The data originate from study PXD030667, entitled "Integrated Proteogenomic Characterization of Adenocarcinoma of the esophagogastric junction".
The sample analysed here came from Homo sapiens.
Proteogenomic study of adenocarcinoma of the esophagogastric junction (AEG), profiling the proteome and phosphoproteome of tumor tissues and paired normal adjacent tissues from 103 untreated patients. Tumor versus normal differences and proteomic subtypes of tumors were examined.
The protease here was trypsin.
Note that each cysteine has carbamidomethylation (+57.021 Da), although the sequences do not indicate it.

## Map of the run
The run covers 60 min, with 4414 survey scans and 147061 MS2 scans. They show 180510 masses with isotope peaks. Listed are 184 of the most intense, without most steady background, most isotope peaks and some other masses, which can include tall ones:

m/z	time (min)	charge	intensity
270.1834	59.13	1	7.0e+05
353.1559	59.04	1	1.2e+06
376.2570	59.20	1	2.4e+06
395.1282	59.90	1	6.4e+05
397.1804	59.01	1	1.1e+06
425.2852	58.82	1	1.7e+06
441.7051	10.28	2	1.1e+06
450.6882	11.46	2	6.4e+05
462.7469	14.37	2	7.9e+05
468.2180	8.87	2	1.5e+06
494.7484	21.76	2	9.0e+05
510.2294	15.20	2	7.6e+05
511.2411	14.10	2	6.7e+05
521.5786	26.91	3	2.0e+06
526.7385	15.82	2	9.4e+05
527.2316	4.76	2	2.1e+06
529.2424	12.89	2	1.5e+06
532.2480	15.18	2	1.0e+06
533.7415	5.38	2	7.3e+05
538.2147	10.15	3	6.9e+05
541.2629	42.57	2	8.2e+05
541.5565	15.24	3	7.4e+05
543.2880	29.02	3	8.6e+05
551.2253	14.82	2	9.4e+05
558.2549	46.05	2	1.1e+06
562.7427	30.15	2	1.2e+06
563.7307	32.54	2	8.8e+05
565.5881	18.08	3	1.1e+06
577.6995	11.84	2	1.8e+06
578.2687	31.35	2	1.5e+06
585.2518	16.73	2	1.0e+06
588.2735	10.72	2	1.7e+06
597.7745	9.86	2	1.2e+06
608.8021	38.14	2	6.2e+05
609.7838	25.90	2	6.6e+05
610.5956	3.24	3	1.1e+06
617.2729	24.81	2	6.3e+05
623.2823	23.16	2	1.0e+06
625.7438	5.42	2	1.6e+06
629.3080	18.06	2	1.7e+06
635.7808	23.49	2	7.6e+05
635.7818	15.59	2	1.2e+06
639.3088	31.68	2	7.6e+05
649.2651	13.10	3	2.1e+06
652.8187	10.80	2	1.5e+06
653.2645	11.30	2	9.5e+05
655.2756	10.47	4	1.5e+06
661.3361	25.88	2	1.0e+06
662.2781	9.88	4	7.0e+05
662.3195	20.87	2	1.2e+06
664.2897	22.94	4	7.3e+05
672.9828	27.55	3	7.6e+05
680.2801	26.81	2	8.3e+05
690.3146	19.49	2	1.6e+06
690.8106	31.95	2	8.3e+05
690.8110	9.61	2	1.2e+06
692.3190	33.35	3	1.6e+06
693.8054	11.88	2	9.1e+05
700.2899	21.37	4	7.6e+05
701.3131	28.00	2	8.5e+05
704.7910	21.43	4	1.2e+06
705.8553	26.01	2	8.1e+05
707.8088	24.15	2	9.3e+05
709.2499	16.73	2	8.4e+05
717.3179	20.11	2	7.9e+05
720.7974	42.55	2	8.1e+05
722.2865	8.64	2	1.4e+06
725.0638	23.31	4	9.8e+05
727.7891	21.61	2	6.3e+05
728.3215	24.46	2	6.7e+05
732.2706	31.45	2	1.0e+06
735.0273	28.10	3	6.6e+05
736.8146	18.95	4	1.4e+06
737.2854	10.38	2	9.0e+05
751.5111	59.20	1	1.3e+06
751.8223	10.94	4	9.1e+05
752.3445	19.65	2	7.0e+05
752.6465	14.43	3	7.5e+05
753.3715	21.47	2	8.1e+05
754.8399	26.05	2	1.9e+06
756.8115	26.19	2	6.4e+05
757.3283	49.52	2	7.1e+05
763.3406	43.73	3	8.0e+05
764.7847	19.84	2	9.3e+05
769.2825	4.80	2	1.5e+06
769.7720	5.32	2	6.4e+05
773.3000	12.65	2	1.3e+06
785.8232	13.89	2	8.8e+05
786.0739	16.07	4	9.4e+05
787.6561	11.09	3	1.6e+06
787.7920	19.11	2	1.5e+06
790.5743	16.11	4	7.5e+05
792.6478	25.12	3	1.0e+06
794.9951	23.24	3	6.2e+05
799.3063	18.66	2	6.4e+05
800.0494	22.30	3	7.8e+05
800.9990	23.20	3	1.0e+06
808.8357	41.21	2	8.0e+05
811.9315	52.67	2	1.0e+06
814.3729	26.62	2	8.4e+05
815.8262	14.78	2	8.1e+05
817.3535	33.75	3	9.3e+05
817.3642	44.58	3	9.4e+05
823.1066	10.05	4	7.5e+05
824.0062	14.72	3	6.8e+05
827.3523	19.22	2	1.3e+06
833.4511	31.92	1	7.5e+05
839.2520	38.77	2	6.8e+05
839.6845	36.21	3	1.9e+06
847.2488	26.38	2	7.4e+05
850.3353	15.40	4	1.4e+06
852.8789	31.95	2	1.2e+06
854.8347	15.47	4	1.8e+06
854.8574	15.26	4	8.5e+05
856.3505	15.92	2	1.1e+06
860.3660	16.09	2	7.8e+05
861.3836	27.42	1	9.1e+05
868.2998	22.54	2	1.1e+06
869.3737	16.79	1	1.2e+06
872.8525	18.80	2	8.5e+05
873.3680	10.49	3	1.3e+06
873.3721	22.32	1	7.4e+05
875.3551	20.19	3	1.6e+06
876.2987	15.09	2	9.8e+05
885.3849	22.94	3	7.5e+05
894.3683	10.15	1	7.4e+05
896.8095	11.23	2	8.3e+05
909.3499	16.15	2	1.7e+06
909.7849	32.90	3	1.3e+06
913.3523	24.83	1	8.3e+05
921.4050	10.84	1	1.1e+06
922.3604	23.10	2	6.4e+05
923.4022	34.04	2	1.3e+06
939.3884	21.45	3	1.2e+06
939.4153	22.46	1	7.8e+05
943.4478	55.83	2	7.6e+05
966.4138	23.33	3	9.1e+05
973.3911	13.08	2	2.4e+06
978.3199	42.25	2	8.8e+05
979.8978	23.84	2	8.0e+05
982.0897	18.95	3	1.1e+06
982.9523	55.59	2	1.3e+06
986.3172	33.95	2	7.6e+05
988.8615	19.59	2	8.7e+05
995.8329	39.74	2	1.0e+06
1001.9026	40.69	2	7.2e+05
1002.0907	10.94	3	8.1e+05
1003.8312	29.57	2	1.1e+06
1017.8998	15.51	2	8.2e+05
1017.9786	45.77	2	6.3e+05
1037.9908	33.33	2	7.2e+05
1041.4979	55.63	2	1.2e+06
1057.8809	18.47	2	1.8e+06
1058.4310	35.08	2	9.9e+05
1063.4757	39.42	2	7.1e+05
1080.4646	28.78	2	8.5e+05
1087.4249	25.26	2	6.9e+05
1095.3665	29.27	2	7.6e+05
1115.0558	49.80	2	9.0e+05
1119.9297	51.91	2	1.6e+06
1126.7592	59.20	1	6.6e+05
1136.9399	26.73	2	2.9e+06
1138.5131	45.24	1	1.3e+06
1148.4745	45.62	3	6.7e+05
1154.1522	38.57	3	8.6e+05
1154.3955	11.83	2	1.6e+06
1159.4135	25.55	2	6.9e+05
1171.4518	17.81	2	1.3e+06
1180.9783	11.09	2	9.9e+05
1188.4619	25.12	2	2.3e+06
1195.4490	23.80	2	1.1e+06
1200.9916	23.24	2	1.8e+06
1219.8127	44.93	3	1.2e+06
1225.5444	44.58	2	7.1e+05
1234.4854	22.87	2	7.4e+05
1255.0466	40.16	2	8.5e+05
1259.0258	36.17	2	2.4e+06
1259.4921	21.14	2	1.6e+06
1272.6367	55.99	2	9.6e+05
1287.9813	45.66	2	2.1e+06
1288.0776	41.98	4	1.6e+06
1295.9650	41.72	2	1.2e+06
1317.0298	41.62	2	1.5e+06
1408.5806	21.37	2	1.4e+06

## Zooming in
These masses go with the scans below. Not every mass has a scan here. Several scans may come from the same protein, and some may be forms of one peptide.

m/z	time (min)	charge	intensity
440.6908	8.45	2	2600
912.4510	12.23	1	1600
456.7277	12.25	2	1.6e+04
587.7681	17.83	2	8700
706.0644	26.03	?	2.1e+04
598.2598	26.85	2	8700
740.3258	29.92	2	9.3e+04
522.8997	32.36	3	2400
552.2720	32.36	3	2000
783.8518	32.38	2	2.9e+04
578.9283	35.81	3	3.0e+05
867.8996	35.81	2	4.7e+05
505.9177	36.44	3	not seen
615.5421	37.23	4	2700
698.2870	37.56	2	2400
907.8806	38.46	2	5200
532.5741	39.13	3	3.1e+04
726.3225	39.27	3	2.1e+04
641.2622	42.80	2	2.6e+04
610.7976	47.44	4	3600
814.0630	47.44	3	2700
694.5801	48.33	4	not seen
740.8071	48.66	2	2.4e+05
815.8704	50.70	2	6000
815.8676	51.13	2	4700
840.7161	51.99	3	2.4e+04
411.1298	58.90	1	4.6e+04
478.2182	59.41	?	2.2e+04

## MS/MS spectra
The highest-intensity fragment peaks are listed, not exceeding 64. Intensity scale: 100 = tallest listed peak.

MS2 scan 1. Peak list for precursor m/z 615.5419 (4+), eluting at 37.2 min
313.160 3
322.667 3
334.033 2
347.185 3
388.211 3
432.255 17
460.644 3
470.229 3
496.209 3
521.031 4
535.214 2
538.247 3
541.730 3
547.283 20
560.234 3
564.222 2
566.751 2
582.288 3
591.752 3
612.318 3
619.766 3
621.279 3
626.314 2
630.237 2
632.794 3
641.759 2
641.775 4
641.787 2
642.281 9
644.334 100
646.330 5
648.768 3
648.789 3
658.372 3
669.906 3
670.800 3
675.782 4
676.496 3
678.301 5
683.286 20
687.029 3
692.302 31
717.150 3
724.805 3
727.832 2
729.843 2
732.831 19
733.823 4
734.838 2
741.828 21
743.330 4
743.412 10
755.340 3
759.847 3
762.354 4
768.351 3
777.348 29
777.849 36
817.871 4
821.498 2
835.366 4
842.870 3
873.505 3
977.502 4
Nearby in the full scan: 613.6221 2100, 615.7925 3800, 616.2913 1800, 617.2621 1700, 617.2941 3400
Candidate sequences:
- THIQDNHDGTYTVAYVPDVTGR 90%
Protein: Filamin-A (FLNA, P21333)
What each peak is: [(432.26, "y4"), (547.28, "y5"), (644.33, "y6"), (322.67, "y6 2+"), (743.41, "y7"), (977.50, "y9"), (560.23, "b10 2+"), (641.78, "b11 2+"), (692.30, "b12 2+"), (741.83, "b13 2+"), (777.35, "b14 2+"), (762.35, "b21 3+"), (626.31, "y6-H2O"), (683.29, "b12-H2O 2+"), (732.83, "b13-H2O 2+"), (768.35, "b14-H2O 2+"), (777.85, "b14 2+ isotope")]

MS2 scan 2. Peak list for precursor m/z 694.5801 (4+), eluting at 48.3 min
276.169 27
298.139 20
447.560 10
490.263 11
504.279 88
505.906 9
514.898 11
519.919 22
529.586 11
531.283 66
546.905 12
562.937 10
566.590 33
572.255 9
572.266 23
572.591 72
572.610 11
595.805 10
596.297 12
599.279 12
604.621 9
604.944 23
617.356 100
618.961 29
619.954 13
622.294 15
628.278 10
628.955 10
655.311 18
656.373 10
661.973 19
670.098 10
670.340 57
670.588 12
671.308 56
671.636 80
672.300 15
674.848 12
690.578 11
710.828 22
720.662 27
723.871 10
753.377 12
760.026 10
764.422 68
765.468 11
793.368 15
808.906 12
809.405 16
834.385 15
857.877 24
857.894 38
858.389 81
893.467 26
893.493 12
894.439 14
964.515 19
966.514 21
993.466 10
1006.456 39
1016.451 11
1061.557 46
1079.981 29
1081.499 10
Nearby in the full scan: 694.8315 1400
Candidate sequences:
- VRVS(+79.97)GQGLHEGHTFEPAEFIIDTR 85%
Protein: Filamin-A (FLNA, P21333)
What each peak is: [(276.17, "y2"), (504.28, "y4"), (617.36, "y5"), (764.42, "y6"), (893.47, "y7"), (964.52, "y8"), (1061.56, "y9"), (531.28, "y9 2+"), (595.81, "y10 2+"), (572.27, "b10 2+"), (793.37, "b14 2+"), (857.89, "b15 2+"), (604.62, "b16 3+"), (1006.46, "b18 2+"), (671.31, "b18 3+"), (1079.98, "b19 2+"), (710.83, "b13-H2O 2+"), (808.91, "b15-H3PO4 2+"), (670.10, "precursor-H3PO4 4+"), (298.14, "internal EPA"), (671.64, "b18 3+ isotope"), (809.41, "b15-H3PO4 2+ isotope")]

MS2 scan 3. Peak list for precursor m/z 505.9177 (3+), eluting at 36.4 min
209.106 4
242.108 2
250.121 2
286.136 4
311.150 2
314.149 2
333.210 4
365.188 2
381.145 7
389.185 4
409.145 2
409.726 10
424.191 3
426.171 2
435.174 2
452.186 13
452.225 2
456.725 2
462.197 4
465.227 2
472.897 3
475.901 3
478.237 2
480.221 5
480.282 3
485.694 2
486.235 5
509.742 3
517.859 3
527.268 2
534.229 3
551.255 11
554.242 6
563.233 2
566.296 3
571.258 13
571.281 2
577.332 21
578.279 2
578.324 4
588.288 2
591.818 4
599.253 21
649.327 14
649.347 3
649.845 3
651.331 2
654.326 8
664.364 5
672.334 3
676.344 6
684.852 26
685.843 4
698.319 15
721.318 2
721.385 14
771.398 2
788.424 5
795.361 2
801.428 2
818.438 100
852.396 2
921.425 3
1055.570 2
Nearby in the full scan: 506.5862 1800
Candidate sequences:
- FADQHVPGSPFSVK 99%
Protein: Filamin-A (FLNA, P21333)
What each peak is: [(333.21, "y3"), (480.28, "y4"), (577.33, "y5"), (664.36, "y6"), (721.39, "y7"), (818.44, "y8"), (409.73, "y8 2+"), (591.82, "y11 2+"), (649.33, "y12 2+"), (684.85, "y13 2+"), (462.20, "b4"), (599.25, "b5"), (698.32, "b6"), (852.40, "b8"), (676.34, "y13-NH3 2+"), (389.19, "b7-H2O 2+"), (921.43, "b9-H2O"), (509.74, "b10-H2O 2+"), (571.26, "a5"), (452.19, "internal ADQH"), (480.22, "internal DQHV"), (486.24, "internal PGSPF")]

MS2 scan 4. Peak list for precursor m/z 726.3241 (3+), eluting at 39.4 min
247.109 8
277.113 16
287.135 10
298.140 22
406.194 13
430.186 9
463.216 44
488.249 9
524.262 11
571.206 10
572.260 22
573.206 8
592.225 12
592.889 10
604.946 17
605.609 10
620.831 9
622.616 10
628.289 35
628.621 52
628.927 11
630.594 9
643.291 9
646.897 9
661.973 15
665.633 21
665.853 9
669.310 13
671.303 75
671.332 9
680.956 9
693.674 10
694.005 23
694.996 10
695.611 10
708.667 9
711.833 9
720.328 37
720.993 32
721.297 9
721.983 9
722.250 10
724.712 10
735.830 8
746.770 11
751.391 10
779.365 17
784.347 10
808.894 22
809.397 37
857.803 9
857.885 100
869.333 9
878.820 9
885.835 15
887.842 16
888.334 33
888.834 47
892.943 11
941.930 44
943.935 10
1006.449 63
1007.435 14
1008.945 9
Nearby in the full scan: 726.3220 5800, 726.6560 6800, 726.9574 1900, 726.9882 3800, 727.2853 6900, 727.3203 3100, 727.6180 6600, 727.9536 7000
Relative to scan 2, the neutral mass is about 598.34 Da lighter. Shared peaks include scan 2's b10 2+, b15 2+ and b18 2+. Shifted by that mass: scan 2's y9 to 463.22 (y4 here).
Candidate sequences:
- VRVS(+79.97)GQGLHEGHTFEPAEF 70%
Protein: Filamin-A (FLNA, P21333), if the peptide is right
What each peak is: [(463.22, "y4"), (735.83, "y13 2+"), (572.26, "b10 2+"), (669.31, "b12 2+"), (857.89, "b15 2+"), (941.93, "b17 2+"), (1006.45, "b18 2+"), (277.11, "y2-H2O"), (808.89, "b15-H3PO4 2+"), (892.94, "b17-H3PO4 2+"), (693.67, "precursor-H3PO4 3+"), (720.33, "precursor-H2O 3+"), (298.14, "internal EPA"), (694.01, "precursor-H3PO4 3+ isotope"), (809.40, "b15-H3PO4 2+ isotope")]

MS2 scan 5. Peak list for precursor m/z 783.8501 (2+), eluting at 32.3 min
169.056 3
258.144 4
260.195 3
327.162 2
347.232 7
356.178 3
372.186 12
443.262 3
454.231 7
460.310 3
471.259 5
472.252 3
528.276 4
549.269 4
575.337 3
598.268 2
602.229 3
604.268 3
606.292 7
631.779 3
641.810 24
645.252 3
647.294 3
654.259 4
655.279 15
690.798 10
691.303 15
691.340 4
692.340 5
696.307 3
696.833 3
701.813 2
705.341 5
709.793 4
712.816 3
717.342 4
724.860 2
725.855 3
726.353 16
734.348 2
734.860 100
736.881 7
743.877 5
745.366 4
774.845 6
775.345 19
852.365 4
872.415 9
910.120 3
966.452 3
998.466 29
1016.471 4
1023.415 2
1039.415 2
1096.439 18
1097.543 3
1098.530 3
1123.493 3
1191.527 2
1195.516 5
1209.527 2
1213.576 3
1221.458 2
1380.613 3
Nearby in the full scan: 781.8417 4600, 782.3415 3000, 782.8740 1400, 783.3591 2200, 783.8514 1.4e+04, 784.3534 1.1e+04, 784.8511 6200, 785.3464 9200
Candidate sequences:
- SVANVGS(+79.97)HCDLSLK 99%
Protein: Filamin-A (FLNA, P21333)
What each peak is: [(260.20, "y2"), (347.23, "y3"), (460.31, "y4"), (575.34, "y5"), (872.42, "y7"), (1039.42, "y8"), (1096.44, "y9"), (1195.52, "y10"), (598.27, "y10 2+"), (655.28, "y11 2+"), (1380.61, "y12"), (690.80, "y12 2+"), (258.14, "b3"), (372.19, "b4"), (471.26, "b5"), (528.28, "b6"), (654.26, "b12 2+"), (998.47, "y9-H3PO4"), (1097.54, "y10-H3PO4"), (549.27, "y10-H3PO4 2+"), (606.29, "y11-H3PO4 2+"), (641.81, "y12-H3PO4 2+"), (691.34, "y13-H3PO4 2+"), (454.23, "b5-NH3"), (734.35, "b8-H3PO4"), (602.23, "b11-NH3 2+"), (1209.53, "b12-H3PO4"), (645.25, "b12-H2O 2+"), (443.26, "a5"), (734.86, "precursor-H3PO4 2+"), (774.85, "precursor-H2O 2+"), (775.35, "precursor-NH3 2+"), (691.30, "y12 2+ isotope")]

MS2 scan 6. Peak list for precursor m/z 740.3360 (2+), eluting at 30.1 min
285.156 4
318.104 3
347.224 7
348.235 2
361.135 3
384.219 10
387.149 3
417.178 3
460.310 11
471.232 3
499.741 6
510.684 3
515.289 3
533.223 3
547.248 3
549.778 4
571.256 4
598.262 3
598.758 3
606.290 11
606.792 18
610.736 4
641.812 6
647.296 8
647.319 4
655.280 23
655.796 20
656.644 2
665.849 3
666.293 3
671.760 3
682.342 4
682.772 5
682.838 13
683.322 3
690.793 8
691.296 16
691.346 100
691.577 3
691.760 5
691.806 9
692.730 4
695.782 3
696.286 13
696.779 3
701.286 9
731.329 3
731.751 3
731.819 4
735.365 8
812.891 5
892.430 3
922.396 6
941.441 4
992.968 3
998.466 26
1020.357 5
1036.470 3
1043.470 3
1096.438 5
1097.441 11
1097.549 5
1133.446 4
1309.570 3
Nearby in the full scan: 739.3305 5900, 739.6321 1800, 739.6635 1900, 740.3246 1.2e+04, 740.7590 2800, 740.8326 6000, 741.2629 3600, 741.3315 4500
Against scan 5, this peptide measures about 87.03 Da lighter. The peaks in common include that scan's y3, y4, y9, y10 2+, y11 2+ and y12 2+. Shifted by that mass, divided by the ion's charge: that scan's b4 to 285.16 (b3 here), b12 2+ to 610.74 (b11 2+ here).
Candidate sequences:
- VANVGS(+79.97)HCDLSLK 99%
Protein: Filamin-A (FLNA, P21333)
What each peak is: [(347.22, "y3"), (460.31, "y4"), (735.37, "y6"), (1096.44, "y9"), (598.26, "y10 2+"), (1309.57, "y11"), (655.28, "y11 2+"), (690.79, "y12 2+"), (285.16, "b3"), (384.22, "b4"), (1020.36, "b9"), (510.68, "b9 2+"), (1133.45, "b10"), (610.74, "b11 2+"), (941.44, "y8-H3PO4"), (471.23, "y8-H3PO4 2+"), (998.47, "y9-H3PO4"), (499.74, "y9-H3PO4 2+"), (1097.55, "y10-H3PO4"), (606.29, "y11-H3PO4 2+"), (641.81, "y12-H3PO4 2+"), (647.32, "b7-H3PO4"), (922.40, "b9-H3PO4"), (691.35, "precursor-H3PO4 2+"), (731.33, "precursor-H2O 2+"), (731.82, "precursor-NH3 2+")]

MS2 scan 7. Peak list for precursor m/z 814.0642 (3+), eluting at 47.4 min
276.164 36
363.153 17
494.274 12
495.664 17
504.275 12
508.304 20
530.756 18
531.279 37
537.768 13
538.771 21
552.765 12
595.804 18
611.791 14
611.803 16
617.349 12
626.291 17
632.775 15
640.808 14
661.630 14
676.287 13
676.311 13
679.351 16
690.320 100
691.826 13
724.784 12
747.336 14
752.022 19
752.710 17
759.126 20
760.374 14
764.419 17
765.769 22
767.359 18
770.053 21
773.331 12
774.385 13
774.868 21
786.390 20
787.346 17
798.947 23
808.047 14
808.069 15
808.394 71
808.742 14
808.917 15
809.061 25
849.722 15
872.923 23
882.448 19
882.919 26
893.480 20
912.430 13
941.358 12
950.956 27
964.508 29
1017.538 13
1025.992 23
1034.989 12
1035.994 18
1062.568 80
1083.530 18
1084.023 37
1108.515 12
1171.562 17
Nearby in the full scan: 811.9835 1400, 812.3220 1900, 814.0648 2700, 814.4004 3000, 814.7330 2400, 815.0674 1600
Relative to scan 2, this peptide measures about 335.12 Da lighter. Recurring here: that scan's y2, y4, y6, y7, y8, y9 2+ and y10 2+. Shifted by that mass, divided by the ion's charge: that scan's b15 2+ to 690.32 (b13 2+ here), b19 2+ to 912.43 (b17 2+ here).
Candidate sequences:
- VSGQGLHEGHTFEPAEFIIDTR 99%
Protein: Filamin-A (FLNA, P21333)
What each peak is: [(276.16, "y2"), (504.28, "y4"), (764.42, "y6"), (893.48, "y7"), (964.51, "y8"), (531.28, "y9 2+"), (595.80, "y10 2+"), (1034.99, "y18 2+"), (679.35, "b7"), (808.39, "b8"), (690.32, "b13 2+"), (912.43, "b17 2+"), (872.92, "y15-NH3 2+"), (1025.99, "y18-H2O 2+"), (808.07, "precursor-H2O 3+")]

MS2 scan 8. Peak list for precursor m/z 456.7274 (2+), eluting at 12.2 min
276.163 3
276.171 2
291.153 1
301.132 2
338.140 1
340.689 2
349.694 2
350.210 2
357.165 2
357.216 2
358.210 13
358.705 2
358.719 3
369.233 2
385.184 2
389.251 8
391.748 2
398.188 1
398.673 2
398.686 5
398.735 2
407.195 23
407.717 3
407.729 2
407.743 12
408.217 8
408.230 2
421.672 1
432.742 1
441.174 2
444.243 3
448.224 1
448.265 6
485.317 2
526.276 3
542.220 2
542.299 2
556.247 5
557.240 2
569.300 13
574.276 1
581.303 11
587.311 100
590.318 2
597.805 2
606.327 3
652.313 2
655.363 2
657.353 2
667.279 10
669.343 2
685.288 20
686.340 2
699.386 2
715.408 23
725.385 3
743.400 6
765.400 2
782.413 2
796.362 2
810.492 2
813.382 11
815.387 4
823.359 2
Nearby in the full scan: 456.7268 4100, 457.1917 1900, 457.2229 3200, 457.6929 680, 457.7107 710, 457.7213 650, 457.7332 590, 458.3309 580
Candidate sequences:
- VKES(+79.97)ITR 90%
- VKESIT(+79.97)R 10%
The doubt is over which residue is modified.
Protein: Filamin-A (FLNA, P21333) (or a close relative)
What each peak is for the first candidate: [(276.16, "y2"), (389.25, "y3"), (556.25, "y4"), (685.29, "y5"), (813.38, "y6"), (407.20, "y6 2+"), (587.31, "y5-H3PO4"), (667.28, "y5-H2O"), (715.41, "y6-H3PO4"), (796.36, "y6-NH3"), (358.21, "y6-H3PO4 2+"), (398.19, "y6-H2O 2+"), (398.69, "y6-NH3 2+"), (407.74, "precursor-H3PO4 2+")]

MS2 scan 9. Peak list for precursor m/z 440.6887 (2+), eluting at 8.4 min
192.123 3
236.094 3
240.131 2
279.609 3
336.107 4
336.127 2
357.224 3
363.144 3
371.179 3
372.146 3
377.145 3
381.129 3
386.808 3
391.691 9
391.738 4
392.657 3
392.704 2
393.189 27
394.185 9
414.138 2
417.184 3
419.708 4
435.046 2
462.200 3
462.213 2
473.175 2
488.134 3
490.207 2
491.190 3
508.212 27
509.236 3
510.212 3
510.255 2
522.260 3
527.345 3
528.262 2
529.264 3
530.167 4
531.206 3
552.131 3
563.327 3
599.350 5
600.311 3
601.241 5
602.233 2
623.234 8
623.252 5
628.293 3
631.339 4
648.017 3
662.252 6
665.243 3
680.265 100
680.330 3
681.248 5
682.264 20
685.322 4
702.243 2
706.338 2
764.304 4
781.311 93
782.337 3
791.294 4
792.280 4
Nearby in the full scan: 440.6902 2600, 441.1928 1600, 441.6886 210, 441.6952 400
Candidate sequences:
- VTGDDSMR 95%
Protein: Filamin-A (FLNA, P21333)
What each peak is: [(393.19, "y3"), (508.21, "y4"), (680.27, "y6"), (781.31, "y7"), (490.21, "y4-H2O"), (491.19, "y4-NH3"), (662.25, "y6-H2O"), (240.13, "b3-H2O")]

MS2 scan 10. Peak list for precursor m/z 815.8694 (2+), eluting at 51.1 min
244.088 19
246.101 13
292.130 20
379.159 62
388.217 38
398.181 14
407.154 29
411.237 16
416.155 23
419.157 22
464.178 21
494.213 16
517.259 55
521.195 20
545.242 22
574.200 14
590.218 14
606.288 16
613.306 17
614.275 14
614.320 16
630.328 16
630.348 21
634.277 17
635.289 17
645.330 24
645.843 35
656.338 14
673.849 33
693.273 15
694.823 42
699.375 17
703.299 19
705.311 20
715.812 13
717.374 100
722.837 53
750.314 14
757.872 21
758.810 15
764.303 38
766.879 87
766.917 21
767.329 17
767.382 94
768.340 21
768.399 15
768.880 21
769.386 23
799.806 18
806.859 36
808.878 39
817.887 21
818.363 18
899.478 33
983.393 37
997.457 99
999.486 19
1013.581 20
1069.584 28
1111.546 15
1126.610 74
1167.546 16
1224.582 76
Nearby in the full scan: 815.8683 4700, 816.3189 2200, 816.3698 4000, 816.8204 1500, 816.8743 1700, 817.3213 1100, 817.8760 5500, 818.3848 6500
Candidate sequences:
- DAGYGGLS(+79.97)LSIEGPSK 98%
Protein: Filamin-A (FLNA, P21333)
What each peak is: [(388.22, "y4"), (517.26, "y5"), (630.35, "y6"), (717.37, "y7"), (997.46, "y9"), (1224.58, "y12"), (722.84, "y14 2+"), (244.09, "b3"), (407.15, "b4"), (464.18, "b5"), (521.20, "b6"), (634.28, "b7"), (899.48, "y9-H3PO4"), (1069.58, "y11-H3PO4"), (1126.61, "y12-H3PO4"), (673.85, "y14-H3PO4 2+"), (703.30, "b8-H3PO4"), (379.16, "a4"), (606.29, "a7"), (766.88, "precursor-H3PO4 2+"), (806.86, "precursor-H2O 2+"), (292.13, "internal AGY"), (767.38, "precursor-H3PO4 2+ isotope")]

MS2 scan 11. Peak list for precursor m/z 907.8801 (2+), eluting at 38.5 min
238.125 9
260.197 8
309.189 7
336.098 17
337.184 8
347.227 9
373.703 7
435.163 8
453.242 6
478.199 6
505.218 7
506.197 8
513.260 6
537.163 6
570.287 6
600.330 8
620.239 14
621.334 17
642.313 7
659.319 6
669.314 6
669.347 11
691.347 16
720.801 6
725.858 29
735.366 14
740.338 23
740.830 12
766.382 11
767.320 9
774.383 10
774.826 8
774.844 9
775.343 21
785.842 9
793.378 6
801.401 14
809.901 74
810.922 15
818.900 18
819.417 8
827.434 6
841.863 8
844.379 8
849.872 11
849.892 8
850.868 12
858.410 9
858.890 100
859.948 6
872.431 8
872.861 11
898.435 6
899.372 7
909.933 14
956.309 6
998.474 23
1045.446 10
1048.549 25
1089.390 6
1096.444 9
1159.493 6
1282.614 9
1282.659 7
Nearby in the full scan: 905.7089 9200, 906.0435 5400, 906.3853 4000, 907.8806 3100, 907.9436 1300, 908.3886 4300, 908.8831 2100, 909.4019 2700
Relative to scan 5, the neutral mass is about 248.06 Da heavier. Shared peaks include scan 5's y2, y3, y7 and y9. Moved by the same mass: that scan's b3 to 506.20 (b5 here), b4 to 620.24 (b6 here).
Candidate sequences:
- APS(+79.97)VANVGS(+79.97)HCDLSLK 99%
Protein: Filamin-A (FLNA, P21333)
What each peak is: [(260.20, "y2"), (347.23, "y3"), (735.37, "y6"), (872.43, "y7"), (1096.44, "y9"), (740.34, "y13 2+"), (336.10, "b3"), (435.16, "b4"), (506.20, "b5"), (620.24, "b6"), (998.47, "y9-H3PO4"), (1282.61, "y12-H3PO4"), (691.35, "y13-H3PO4 2+"), (774.84, "y14-H3PO4 2+"), (337.18, "b4-H3PO4"), (621.33, "b7-H3PO4"), (785.84, "b15-H3PO4 2+"), (858.89, "precursor-H3PO4 2+"), (899.37, "precursor-NH3 2+")]

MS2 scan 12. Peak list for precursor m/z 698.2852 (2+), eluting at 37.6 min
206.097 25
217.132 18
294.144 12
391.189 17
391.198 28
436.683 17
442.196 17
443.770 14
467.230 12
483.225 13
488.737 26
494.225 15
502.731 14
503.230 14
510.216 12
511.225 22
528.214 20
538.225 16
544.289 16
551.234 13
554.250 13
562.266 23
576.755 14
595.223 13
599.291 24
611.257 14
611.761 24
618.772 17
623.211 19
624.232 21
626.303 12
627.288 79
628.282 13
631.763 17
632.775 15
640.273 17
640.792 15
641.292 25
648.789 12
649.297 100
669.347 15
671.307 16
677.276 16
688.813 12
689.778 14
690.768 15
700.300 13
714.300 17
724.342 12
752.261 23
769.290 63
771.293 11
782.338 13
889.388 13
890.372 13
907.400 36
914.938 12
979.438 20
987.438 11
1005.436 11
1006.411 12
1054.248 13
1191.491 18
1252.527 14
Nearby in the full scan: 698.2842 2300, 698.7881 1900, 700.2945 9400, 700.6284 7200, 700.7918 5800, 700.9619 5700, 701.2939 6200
Candidate sequences:
- FGGEHVPNS(+79.97)PFQ 99%
Protein: Filamin-A (FLNA, P21333)
What each peak is: [(294.14, "y2"), (391.20, "y3"), (769.29, "y6"), (1005.44, "y8"), (1191.49, "y10"), (528.21, "b5"), (627.29, "b6"), (724.34, "b7"), (671.31, "y6-H3PO4"), (752.26, "y6-NH3"), (510.22, "b5-H2O"), (907.40, "b9-H3PO4"), (502.73, "b10-H3PO4 2+"), (599.29, "a6"), (649.30, "precursor-H3PO4 2+"), (689.78, "precursor-NH3 2+"), (503.23, "b10-H3PO4 2+ isotope")]

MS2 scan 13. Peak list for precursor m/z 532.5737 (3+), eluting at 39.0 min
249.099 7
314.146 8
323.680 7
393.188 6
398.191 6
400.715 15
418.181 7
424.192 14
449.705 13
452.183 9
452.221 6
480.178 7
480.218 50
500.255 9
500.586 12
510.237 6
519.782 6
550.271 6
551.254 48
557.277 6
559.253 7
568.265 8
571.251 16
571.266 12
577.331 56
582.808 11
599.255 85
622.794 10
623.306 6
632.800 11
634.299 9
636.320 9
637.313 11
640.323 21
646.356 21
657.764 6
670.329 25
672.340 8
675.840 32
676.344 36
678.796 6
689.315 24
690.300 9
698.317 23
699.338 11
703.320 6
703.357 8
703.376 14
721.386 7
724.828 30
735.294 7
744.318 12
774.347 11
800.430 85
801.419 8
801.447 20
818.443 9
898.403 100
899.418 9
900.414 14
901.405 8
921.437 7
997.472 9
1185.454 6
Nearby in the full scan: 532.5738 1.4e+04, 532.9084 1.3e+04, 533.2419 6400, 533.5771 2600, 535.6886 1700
Relative to scan 3, this peptide measures about 79.97 Da heavier. The peaks in common include scan 3's b5, b6 and y5. Shifted by that mass, divided by the ion's charge: scan 3's y8 to 898.40, y8 2+ to 449.71, y12 2+ to 689.32, y13 2+ to 724.83.
Candidate sequences:
- FADQHVPGS(+79.97)PFSVK 99%
Protein: Filamin-A (FLNA, P21333)
What each peak is: [(577.33, "y5"), (898.40, "y8"), (449.71, "y8 2+"), (997.47, "y9"), (689.32, "y12 2+"), (724.83, "y13 2+"), (599.26, "b5"), (698.32, "b6"), (398.19, "b7 2+"), (646.36, "y6-H3PO4"), (323.68, "y6-H3PO4 2+"), (703.38, "y7-H3PO4"), (800.43, "y8-H3PO4"), (400.72, "y8-H3PO4 2+"), (559.25, "y10-NH3 2+"), (582.81, "y11-H3PO4 2+"), (622.79, "y11-H2O 2+"), (640.32, "y12-H3PO4 2+"), (675.84, "y13-H3PO4 2+"), (670.33, "a6"), (452.18, "internal ADQH"), (480.22, "internal DQHV"), (676.34, "y13-H3PO4 2+ isotope")]

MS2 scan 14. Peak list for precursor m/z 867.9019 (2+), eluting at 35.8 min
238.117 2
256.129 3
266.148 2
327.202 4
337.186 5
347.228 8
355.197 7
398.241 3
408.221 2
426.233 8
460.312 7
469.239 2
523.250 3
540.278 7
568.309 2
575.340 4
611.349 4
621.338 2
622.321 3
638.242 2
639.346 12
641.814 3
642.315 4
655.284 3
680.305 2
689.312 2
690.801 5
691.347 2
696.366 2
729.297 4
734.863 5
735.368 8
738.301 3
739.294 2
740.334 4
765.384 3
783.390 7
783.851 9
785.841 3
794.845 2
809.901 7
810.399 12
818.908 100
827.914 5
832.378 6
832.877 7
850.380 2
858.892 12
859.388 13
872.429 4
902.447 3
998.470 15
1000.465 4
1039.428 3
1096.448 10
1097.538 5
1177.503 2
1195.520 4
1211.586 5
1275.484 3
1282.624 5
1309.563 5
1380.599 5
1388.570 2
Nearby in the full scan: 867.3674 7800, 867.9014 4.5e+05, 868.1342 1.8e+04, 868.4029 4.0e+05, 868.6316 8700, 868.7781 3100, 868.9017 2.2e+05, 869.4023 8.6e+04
Compared with scan 11, the neutral mass is about 79.96 Da lighter. The peaks in common include that scan's y3, y6, y7, y9 and y13 2+. Moved by the same mass: scan 11's b4 to 355.20, b5 to 426.23, b6 to 540.28.
Candidate sequences:
- APSVANVGS(+79.97)HCDLSLK 99%
Protein: Filamin-A (FLNA, P21333)
What each peak is: [(347.23, "y3"), (460.31, "y4"), (575.34, "y5"), (735.37, "y6"), (872.43, "y7"), (1039.43, "y8"), (1096.45, "y9"), (1195.52, "y10"), (1309.56, "y11"), (655.28, "y11 2+"), (1380.60, "y12"), (690.80, "y12 2+"), (740.33, "y13 2+"), (783.85, "y14 2+"), (832.38, "y15 2+"), (256.13, "b3"), (355.20, "b4"), (426.23, "b5"), (540.28, "b6"), (639.35, "b7"), (696.37, "b8"), (1275.48, "b12"), (638.24, "b12 2+"), (1388.57, "b13"), (738.30, "b14 2+"), (794.85, "b15 2+"), (998.47, "y9-H3PO4"), (1097.54, "y10-H3PO4"), (1211.59, "y11-H3PO4"), (1282.62, "y12-H3PO4"), (641.81, "y12-H3PO4 2+"), (691.35, "y13-H3PO4 2+"), (734.86, "y14-H3PO4 2+"), (783.39, "y15-H3PO4 2+"), (238.12, "b3-H2O"), (337.19, "b4-H2O"), (408.22, "b5-H2O"), (523.25, "b6-NH3"), (621.34, "b7-H2O"), (622.32, "b7-NH3"), (765.38, "b9-H3PO4"), (902.45, "b10-H3PO4"), (1177.50, "b12-H3PO4"), (689.31, "b14-H3PO4 2+"), (729.30, "b14-H2O 2+"), (785.84, "b15-H2O 2+"), (327.20, "a4"), (398.24, "a5"), (611.35, "a7"), (818.91, "precursor-H3PO4 2+"), (858.89, "precursor-H2O 2+"), (859.39, "precursor-NH3 2+"), (469.24, "internal PSVAN"), (568.31, "internal PSVANV"), (642.32, "y12-H3PO4 2+ isotope"), (832.88, "y15 2+ isotope")]

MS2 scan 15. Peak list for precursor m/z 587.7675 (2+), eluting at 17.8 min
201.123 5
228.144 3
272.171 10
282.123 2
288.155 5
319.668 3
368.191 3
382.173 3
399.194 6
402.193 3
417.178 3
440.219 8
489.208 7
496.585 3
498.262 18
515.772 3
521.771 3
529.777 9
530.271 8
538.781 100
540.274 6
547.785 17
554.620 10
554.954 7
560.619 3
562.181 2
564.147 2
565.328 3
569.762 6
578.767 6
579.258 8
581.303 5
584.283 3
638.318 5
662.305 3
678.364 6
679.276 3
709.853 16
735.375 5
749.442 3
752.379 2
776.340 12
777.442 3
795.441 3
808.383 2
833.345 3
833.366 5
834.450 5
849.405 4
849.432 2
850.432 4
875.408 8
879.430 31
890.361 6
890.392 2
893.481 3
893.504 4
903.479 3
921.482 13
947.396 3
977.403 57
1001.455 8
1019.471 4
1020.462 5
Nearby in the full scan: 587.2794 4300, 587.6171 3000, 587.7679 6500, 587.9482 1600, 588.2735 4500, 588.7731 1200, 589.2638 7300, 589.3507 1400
Candidate sequences:
- RAPS(+79.97)VANVGSH 99%
Protein: Filamin-A (FLNA, P21333)
What each peak is: [(399.19, "y4"), (584.28, "y6"), (947.40, "y9"), (228.14, "b2"), (662.31, "b6"), (776.34, "b7"), (875.41, "b8"), (1019.47, "b10"), (282.12, "y3-H2O"), (752.38, "y8-H3PO4"), (849.43, "y9-H3PO4"), (678.36, "b7-H3PO4"), (777.44, "b8-H3PO4"), (834.45, "b9-H3PO4"), (921.48, "b10-H3PO4"), (1001.46, "b10-H2O"), (538.78, "precursor-H3PO4 2+"), (578.77, "precursor-H2O 2+"), (579.26, "precursor-NH3 2+")]

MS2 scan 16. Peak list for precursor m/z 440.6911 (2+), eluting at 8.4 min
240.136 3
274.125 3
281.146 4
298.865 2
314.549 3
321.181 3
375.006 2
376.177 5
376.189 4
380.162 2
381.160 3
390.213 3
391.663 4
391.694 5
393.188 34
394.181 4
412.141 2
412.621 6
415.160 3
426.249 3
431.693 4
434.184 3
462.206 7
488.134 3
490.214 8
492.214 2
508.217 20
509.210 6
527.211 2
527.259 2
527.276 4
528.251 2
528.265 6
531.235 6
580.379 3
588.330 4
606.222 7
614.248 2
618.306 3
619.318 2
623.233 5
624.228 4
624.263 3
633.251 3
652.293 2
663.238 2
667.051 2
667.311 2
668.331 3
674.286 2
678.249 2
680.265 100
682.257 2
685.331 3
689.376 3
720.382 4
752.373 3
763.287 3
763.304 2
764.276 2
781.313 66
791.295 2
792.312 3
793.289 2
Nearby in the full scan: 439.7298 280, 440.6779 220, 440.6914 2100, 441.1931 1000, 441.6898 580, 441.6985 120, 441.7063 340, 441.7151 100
Same precursor as scan 9 and at about the same time. Recurring here: scan 9's y3, y4, y6 and y7.
Candidate sequences:
- VTGDDSMR 95%
Protein: Filamin-A (FLNA, P21333)
What each peak is: [(393.19, "y3"), (508.22, "y4"), (680.27, "y6"), (781.31, "y7"), (606.22, "y5-NH3"), (663.24, "y6-NH3"), (763.30, "y7-H2O"), (240.14, "b3-H2O"), (431.69, "precursor-H2O 2+")]

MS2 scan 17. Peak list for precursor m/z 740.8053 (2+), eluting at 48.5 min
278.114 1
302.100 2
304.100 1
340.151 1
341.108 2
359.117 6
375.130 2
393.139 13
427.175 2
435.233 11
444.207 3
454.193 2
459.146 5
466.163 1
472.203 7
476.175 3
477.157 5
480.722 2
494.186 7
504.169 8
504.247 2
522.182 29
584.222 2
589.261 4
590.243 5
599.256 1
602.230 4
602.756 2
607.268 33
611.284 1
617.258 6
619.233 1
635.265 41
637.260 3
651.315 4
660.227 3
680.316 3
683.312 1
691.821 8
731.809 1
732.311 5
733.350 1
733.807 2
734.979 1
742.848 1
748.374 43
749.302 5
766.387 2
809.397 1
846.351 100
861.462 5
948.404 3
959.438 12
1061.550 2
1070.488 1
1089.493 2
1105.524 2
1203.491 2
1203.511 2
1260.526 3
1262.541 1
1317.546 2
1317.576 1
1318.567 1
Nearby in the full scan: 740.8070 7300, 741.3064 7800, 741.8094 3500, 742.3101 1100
Candidate sequences:
- YGGDEIPFS(+79.97)PYR 99%
Protein: Filamin-A (FLNA, P21333)
What each peak is: [(435.23, "y3"), (602.23, "y4"), (749.30, "y5"), (846.35, "y6"), (959.44, "y7"), (1203.51, "y9"), (1260.53, "y10"), (1317.55, "y11"), (278.11, "b3"), (393.14, "b4"), (522.18, "b5"), (635.27, "b6"), (732.31, "b7"), (584.22, "y4-H2O"), (651.32, "y5-H3PO4"), (748.37, "y6-H3PO4"), (861.46, "y7-H3PO4"), (1105.52, "y9-H3PO4"), (375.13, "b4-H2O"), (504.17, "b5-H2O"), (617.26, "b6-H2O"), (948.40, "b9-H3PO4"), (494.19, "a5"), (607.27, "a6"), (691.82, "precursor-H3PO4 2+"), (731.81, "precursor-H2O 2+"), (359.12, "internal GGDE")]

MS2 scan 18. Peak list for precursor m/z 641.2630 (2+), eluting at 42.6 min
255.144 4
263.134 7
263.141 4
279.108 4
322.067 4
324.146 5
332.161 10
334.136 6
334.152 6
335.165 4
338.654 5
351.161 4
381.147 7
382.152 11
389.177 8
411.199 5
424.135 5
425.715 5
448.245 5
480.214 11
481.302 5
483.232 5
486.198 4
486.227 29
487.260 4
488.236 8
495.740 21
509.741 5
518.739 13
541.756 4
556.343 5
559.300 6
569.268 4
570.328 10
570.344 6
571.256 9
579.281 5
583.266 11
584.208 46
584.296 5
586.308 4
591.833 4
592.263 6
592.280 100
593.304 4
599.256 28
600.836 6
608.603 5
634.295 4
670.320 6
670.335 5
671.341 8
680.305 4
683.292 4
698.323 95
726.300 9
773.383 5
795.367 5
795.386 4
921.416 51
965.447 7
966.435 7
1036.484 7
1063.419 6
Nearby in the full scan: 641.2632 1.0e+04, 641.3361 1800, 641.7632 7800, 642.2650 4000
Compared with scan 13, the neutral mass is about 314.19 Da lighter. The peaks in common include that scan's b5 and b6. Shifted by that mass: scan 13's y5 to 263.14 (y2 here), y8 to 584.21 (y5 here), y9 to 683.29 (y6 here).
Candidate sequences:
- FADQHVPGS(+79.97)PF 99%
Protein: Filamin-A (FLNA, P21333)
What each peak is: [(263.14, "y2"), (584.21, "y5"), (683.29, "y6"), (1063.42, "y9"), (334.14, "b3"), (599.26, "b5"), (698.32, "b6"), (795.39, "b7"), (332.16, "y3-H3PO4"), (389.18, "y4-H3PO4"), (486.23, "y5-H3PO4"), (425.72, "y8-H3PO4 2+"), (965.45, "y9-H3PO4"), (483.23, "y9-H3PO4 2+"), (1036.48, "y10-H3PO4"), (518.74, "y10-H3PO4 2+"), (680.31, "b6-H2O"), (921.42, "b9-H3PO4"), (509.74, "b10-H3PO4 2+"), (571.26, "a5"), (592.28, "precursor-H3PO4 2+")]

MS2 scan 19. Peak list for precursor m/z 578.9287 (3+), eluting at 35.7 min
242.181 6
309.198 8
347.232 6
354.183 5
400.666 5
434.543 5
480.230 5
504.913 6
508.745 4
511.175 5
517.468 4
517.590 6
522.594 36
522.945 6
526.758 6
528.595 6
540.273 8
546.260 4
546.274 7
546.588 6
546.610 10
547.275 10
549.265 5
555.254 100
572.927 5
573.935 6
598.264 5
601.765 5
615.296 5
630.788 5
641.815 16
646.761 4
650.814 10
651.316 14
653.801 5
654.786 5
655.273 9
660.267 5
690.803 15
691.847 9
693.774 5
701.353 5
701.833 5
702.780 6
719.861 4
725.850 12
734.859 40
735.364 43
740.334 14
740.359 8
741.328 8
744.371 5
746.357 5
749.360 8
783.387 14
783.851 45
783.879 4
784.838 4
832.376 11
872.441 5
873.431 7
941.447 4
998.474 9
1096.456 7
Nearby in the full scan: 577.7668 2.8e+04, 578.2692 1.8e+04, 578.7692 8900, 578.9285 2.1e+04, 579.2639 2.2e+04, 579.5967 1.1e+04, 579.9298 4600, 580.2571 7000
Same neutral mass as scan 14, in a different charge state and at about the same time. Recurring here: that scan's y6, y7, y9, y11 2+, y12 2+, y13 2+, y14 2+ and y15 2+.
Candidate sequences:
- APSVANVGS(+79.97)HCDLSLK 99%
Protein: Filamin-A (FLNA, P21333)
What each peak is: [(347.23, "y3"), (735.36, "y6"), (872.44, "y7"), (1096.46, "y9"), (598.26, "y10 2+"), (655.27, "y11 2+"), (690.80, "y12 2+"), (740.33, "y13 2+"), (783.85, "y14 2+"), (832.38, "y15 2+"), (555.25, "y15 3+"), (540.27, "b6"), (941.45, "y8-H3PO4"), (998.47, "y9-H3PO4"), (549.27, "y10-H3PO4 2+"), (646.76, "y11-NH3 2+"), (641.82, "y12-H3PO4 2+"), (734.86, "y14-H3PO4 2+"), (783.39, "y15-H3PO4 2+"), (546.27, "precursor-H3PO4 3+"), (572.93, "precursor-H2O 3+"), (546.61, "precursor-H3PO4 3+ isotope")]

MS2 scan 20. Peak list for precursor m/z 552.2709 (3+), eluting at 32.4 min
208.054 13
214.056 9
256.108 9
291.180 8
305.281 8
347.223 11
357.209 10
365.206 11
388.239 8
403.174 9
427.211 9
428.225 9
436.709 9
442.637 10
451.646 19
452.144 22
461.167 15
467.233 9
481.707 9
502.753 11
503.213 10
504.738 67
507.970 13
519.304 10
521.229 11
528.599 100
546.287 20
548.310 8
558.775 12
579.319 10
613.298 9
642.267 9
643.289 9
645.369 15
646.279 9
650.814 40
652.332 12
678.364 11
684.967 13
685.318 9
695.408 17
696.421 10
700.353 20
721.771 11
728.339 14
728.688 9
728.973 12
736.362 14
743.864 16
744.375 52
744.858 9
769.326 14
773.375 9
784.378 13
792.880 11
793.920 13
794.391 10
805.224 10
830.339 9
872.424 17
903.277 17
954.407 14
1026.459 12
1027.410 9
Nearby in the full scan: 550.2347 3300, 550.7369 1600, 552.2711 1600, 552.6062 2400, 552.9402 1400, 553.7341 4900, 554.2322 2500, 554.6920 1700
Compared with scan 19, this peptide measures about 79.97 Da lighter. The peaks in common include that scan's y3 and y7. Shifted by that mass, divided by the ion's charge: that scan's y12 2+ to 650.81, y13 2+ to 700.35, y14 2+ to 743.86, y15 3+ to 528.60.
Candidate sequences:
- APSVANVGSHCDLSLK 90%
Protein: Filamin-A (FLNA, P21333)
What each peak is: [(347.22, "y3"), (872.42, "y7"), (436.71, "y7 2+"), (650.81, "y12 2+"), (700.35, "y13 2+"), (467.23, "y13 3+"), (743.86, "y14 2+"), (528.60, "y15 3+"), (646.28, "b13-NH3 2+")]

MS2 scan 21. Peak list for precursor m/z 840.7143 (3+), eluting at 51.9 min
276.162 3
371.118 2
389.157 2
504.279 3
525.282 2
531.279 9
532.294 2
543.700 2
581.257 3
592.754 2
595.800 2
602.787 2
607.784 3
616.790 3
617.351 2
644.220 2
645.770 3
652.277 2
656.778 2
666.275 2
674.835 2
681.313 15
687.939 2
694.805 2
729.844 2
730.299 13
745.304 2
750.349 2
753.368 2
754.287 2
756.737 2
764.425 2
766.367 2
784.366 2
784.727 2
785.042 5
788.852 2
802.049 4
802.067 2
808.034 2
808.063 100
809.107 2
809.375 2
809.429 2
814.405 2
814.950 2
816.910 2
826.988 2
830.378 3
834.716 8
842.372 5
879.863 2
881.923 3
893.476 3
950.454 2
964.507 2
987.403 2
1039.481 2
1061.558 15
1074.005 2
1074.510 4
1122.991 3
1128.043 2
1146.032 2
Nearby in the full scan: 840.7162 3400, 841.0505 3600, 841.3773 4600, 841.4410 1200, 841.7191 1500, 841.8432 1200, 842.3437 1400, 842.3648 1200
Against scan 7, the neutral mass is about 79.95 Da heavier. Recurring here: that scan's y2, y4, y6, y7, y8, y9 2+ and y10 2+. Moved by the same mass, divided by the ion's charge: scan 7's b13 2+ to 730.30.
Candidate sequences:
- VS(+79.97)GQGLHEGHTFEPAEFIIDTR 55%
- VSGQGLHEGHT(+79.97)FEPAEFIIDTR 35%
The doubt is over which residue is modified.
Protein: Filamin-A (FLNA, P21333)
What each peak is for the first candidate: [(276.16, "y2"), (504.28, "y4"), (617.35, "y5"), (764.43, "y6"), (893.48, "y7"), (964.51, "y8"), (1061.56, "y9"), (531.28, "y9 2+"), (595.80, "y10 2+"), (816.91, "y14 2+"), (730.30, "b13 2+"), (1122.99, "b20 2+"), (616.79, "b12-H3PO4 2+"), (656.78, "b12-H2O 2+"), (681.31, "b13-H3PO4 2+"), (729.84, "b14-H3PO4 2+"), (1074.01, "b20-H3PO4 2+"), (808.06, "precursor-H3PO4 3+"), (834.72, "precursor-H2O 3+"), (1074.51, "b20-H3PO4 2+ isotope")]

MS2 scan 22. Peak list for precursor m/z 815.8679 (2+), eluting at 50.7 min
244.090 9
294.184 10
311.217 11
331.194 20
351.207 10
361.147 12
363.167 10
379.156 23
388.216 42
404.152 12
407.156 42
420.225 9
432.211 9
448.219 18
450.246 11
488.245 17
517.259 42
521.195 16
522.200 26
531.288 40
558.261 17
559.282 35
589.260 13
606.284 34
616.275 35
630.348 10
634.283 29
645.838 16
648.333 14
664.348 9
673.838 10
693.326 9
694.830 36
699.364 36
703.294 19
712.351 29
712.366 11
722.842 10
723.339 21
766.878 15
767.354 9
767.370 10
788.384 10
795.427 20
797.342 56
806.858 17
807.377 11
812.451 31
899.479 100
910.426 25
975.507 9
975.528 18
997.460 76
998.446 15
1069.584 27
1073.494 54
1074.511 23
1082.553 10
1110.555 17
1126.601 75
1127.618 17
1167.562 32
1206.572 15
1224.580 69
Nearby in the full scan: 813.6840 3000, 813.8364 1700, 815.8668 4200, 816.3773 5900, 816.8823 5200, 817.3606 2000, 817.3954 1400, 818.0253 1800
Same precursor as scan 10 and at about the same time. A modification may sit on another residue here, which would move the fragments between the two sites. Shared peaks include scan 10's b6, b7, y4, y5, y6, y9, y12 and y14 2+.
Candidate sequences:
- DAGYGGLSLS(+79.97)IEGPSK 99%
Protein: Filamin-A (FLNA, P21333)
What each peak is: [(331.19, "y3"), (388.22, "y4"), (517.26, "y5"), (630.35, "y6"), (797.34, "y7"), (910.43, "y8"), (997.46, "y9"), (1110.56, "y10"), (1167.56, "y11"), (1224.58, "y12"), (722.84, "y14 2+"), (244.09, "b3"), (407.16, "b4"), (521.20, "b6"), (634.28, "b7"), (699.36, "y7-H3PO4"), (812.45, "y8-H3PO4"), (899.48, "y9-H3PO4"), (450.25, "y9-H3PO4 2+"), (1069.58, "y11-H3PO4"), (1126.60, "y12-H3PO4"), (1206.57, "y12-H2O"), (673.84, "y14-H3PO4 2+"), (616.28, "b7-H2O"), (703.29, "b8-H2O"), (606.28, "a7"), (766.88, "precursor-H3PO4 2+"), (806.86, "precursor-H2O 2+")]

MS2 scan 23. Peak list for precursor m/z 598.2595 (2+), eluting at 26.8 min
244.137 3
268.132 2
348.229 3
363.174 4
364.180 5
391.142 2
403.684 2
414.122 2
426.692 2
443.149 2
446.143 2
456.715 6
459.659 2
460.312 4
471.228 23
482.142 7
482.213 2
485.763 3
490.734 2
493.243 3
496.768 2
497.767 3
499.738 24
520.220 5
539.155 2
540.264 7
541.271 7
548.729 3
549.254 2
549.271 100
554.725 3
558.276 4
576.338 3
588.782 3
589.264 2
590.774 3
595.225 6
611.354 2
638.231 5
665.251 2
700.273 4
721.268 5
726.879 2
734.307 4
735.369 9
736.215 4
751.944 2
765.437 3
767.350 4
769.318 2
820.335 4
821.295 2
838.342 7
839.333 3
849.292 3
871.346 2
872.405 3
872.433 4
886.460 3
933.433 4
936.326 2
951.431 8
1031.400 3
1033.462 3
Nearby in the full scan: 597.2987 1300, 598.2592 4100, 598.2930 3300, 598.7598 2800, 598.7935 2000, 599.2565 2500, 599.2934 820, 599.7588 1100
Against scan 6, the neutral mass is about 284.15 Da lighter. The peaks in common include scan 6's y4 and y6. Moved by the same mass, divided by the ion's charge: scan 6's b9 to 736.22 (b6 here), b10 to 849.29 (b7 here), y12 2+ to 548.73 (y9 2+ here).
Candidate sequences:
- VGS(+79.97)HCDLSLK 99%
Protein: Filamin-A (FLNA, P21333)
What each peak is: [(460.31, "y4"), (735.37, "y6"), (872.43, "y7"), (520.22, "y8 2+"), (548.73, "y9 2+"), (736.22, "b6"), (849.29, "b7"), (936.33, "b8"), (471.23, "y8-H3PO4 2+"), (499.74, "y9-H3PO4 2+"), (363.17, "b4-H3PO4"), (443.15, "b4-H2O"), (638.23, "b6-H3PO4"), (838.34, "b8-H3PO4"), (459.66, "b8-H2O 2+"), (951.43, "b9-H3PO4"), (1031.40, "b9-H2O"), (549.27, "precursor-H3PO4 2+"), (589.26, "precursor-H2O 2+")]

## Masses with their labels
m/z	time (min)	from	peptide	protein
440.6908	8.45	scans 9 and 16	VTGDDSMR	FLNA
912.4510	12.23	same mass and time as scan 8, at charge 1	VKES(+79.97)ITR (site uncertain)	FLNA (or a close relative)
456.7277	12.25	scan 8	VKES(+79.97)ITR (site uncertain)	FLNA (or a close relative)
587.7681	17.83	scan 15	RAPS(+79.97)VANVGSH	FLNA
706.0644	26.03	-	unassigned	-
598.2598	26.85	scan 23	VGS(+79.97)HCDLSLK	FLNA
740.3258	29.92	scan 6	VANVGS(+79.97)HCDLSLK	FLNA
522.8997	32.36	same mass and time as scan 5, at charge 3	SVANVGS(+79.97)HCDLSLK	FLNA
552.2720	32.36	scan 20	APSVANVGSHCDLSLK	FLNA
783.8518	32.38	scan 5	SVANVGS(+79.97)HCDLSLK	FLNA
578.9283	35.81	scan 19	APSVANVGS(+79.97)HCDLSLK	FLNA
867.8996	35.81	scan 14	APSVANVGS(+79.97)HCDLSLK	FLNA
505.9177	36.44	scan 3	FADQHVPGSPFSVK	FLNA
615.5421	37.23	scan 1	THIQDNHDGTYTVAYVPDVTGR	FLNA
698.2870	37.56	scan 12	FGGEHVPNS(+79.97)PFQ	FLNA
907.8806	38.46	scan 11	APS(+79.97)VANVGS(+79.97)HCDLSLK	FLNA
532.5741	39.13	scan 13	FADQHVPGS(+79.97)PFSVK	FLNA
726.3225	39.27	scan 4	VRVS(+79.97)GQGLHEGHTFEPAEF (uncertain)	FLNA, if the peptide is right
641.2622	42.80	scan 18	FADQHVPGS(+79.97)PF	FLNA
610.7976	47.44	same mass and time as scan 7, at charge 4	VSGQGLHEGHTFEPAEFIIDTR	FLNA
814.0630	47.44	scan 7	VSGQGLHEGHTFEPAEFIIDTR	FLNA
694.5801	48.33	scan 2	VRVS(+79.97)GQGLHEGHTFEPAEFIIDTR	FLNA
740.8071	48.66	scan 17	YGGDEIPFS(+79.97)PYR	FLNA
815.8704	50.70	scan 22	DAGYGGLSLS(+79.97)IEGPSK	FLNA
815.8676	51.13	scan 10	DAGYGGLS(+79.97)LSIEGPSK	FLNA
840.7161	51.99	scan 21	VS(+79.97)GQGLHEGHTFEPAEFIIDTR (site uncertain)	FLNA
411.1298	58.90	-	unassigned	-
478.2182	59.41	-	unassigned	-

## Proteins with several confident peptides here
- Scans 1, 2, 3, 5, 6, 7, 8, 9, 10, 11, 12, 13, 14, 15, 16, 17, 18, 19, 20, 21, 22 and 23: 15 peptides of Filamin-A (FLNA, P21333). These scans cover residues 1594-1615, 1622-1633, 1726-1737, 1952-1959, 2050-2089, 2120-2133, 2140-2146 and 2149-2165 of its 2647 residues. 1 of the peptides could also come from a close relative. Scan 4 may belong here too.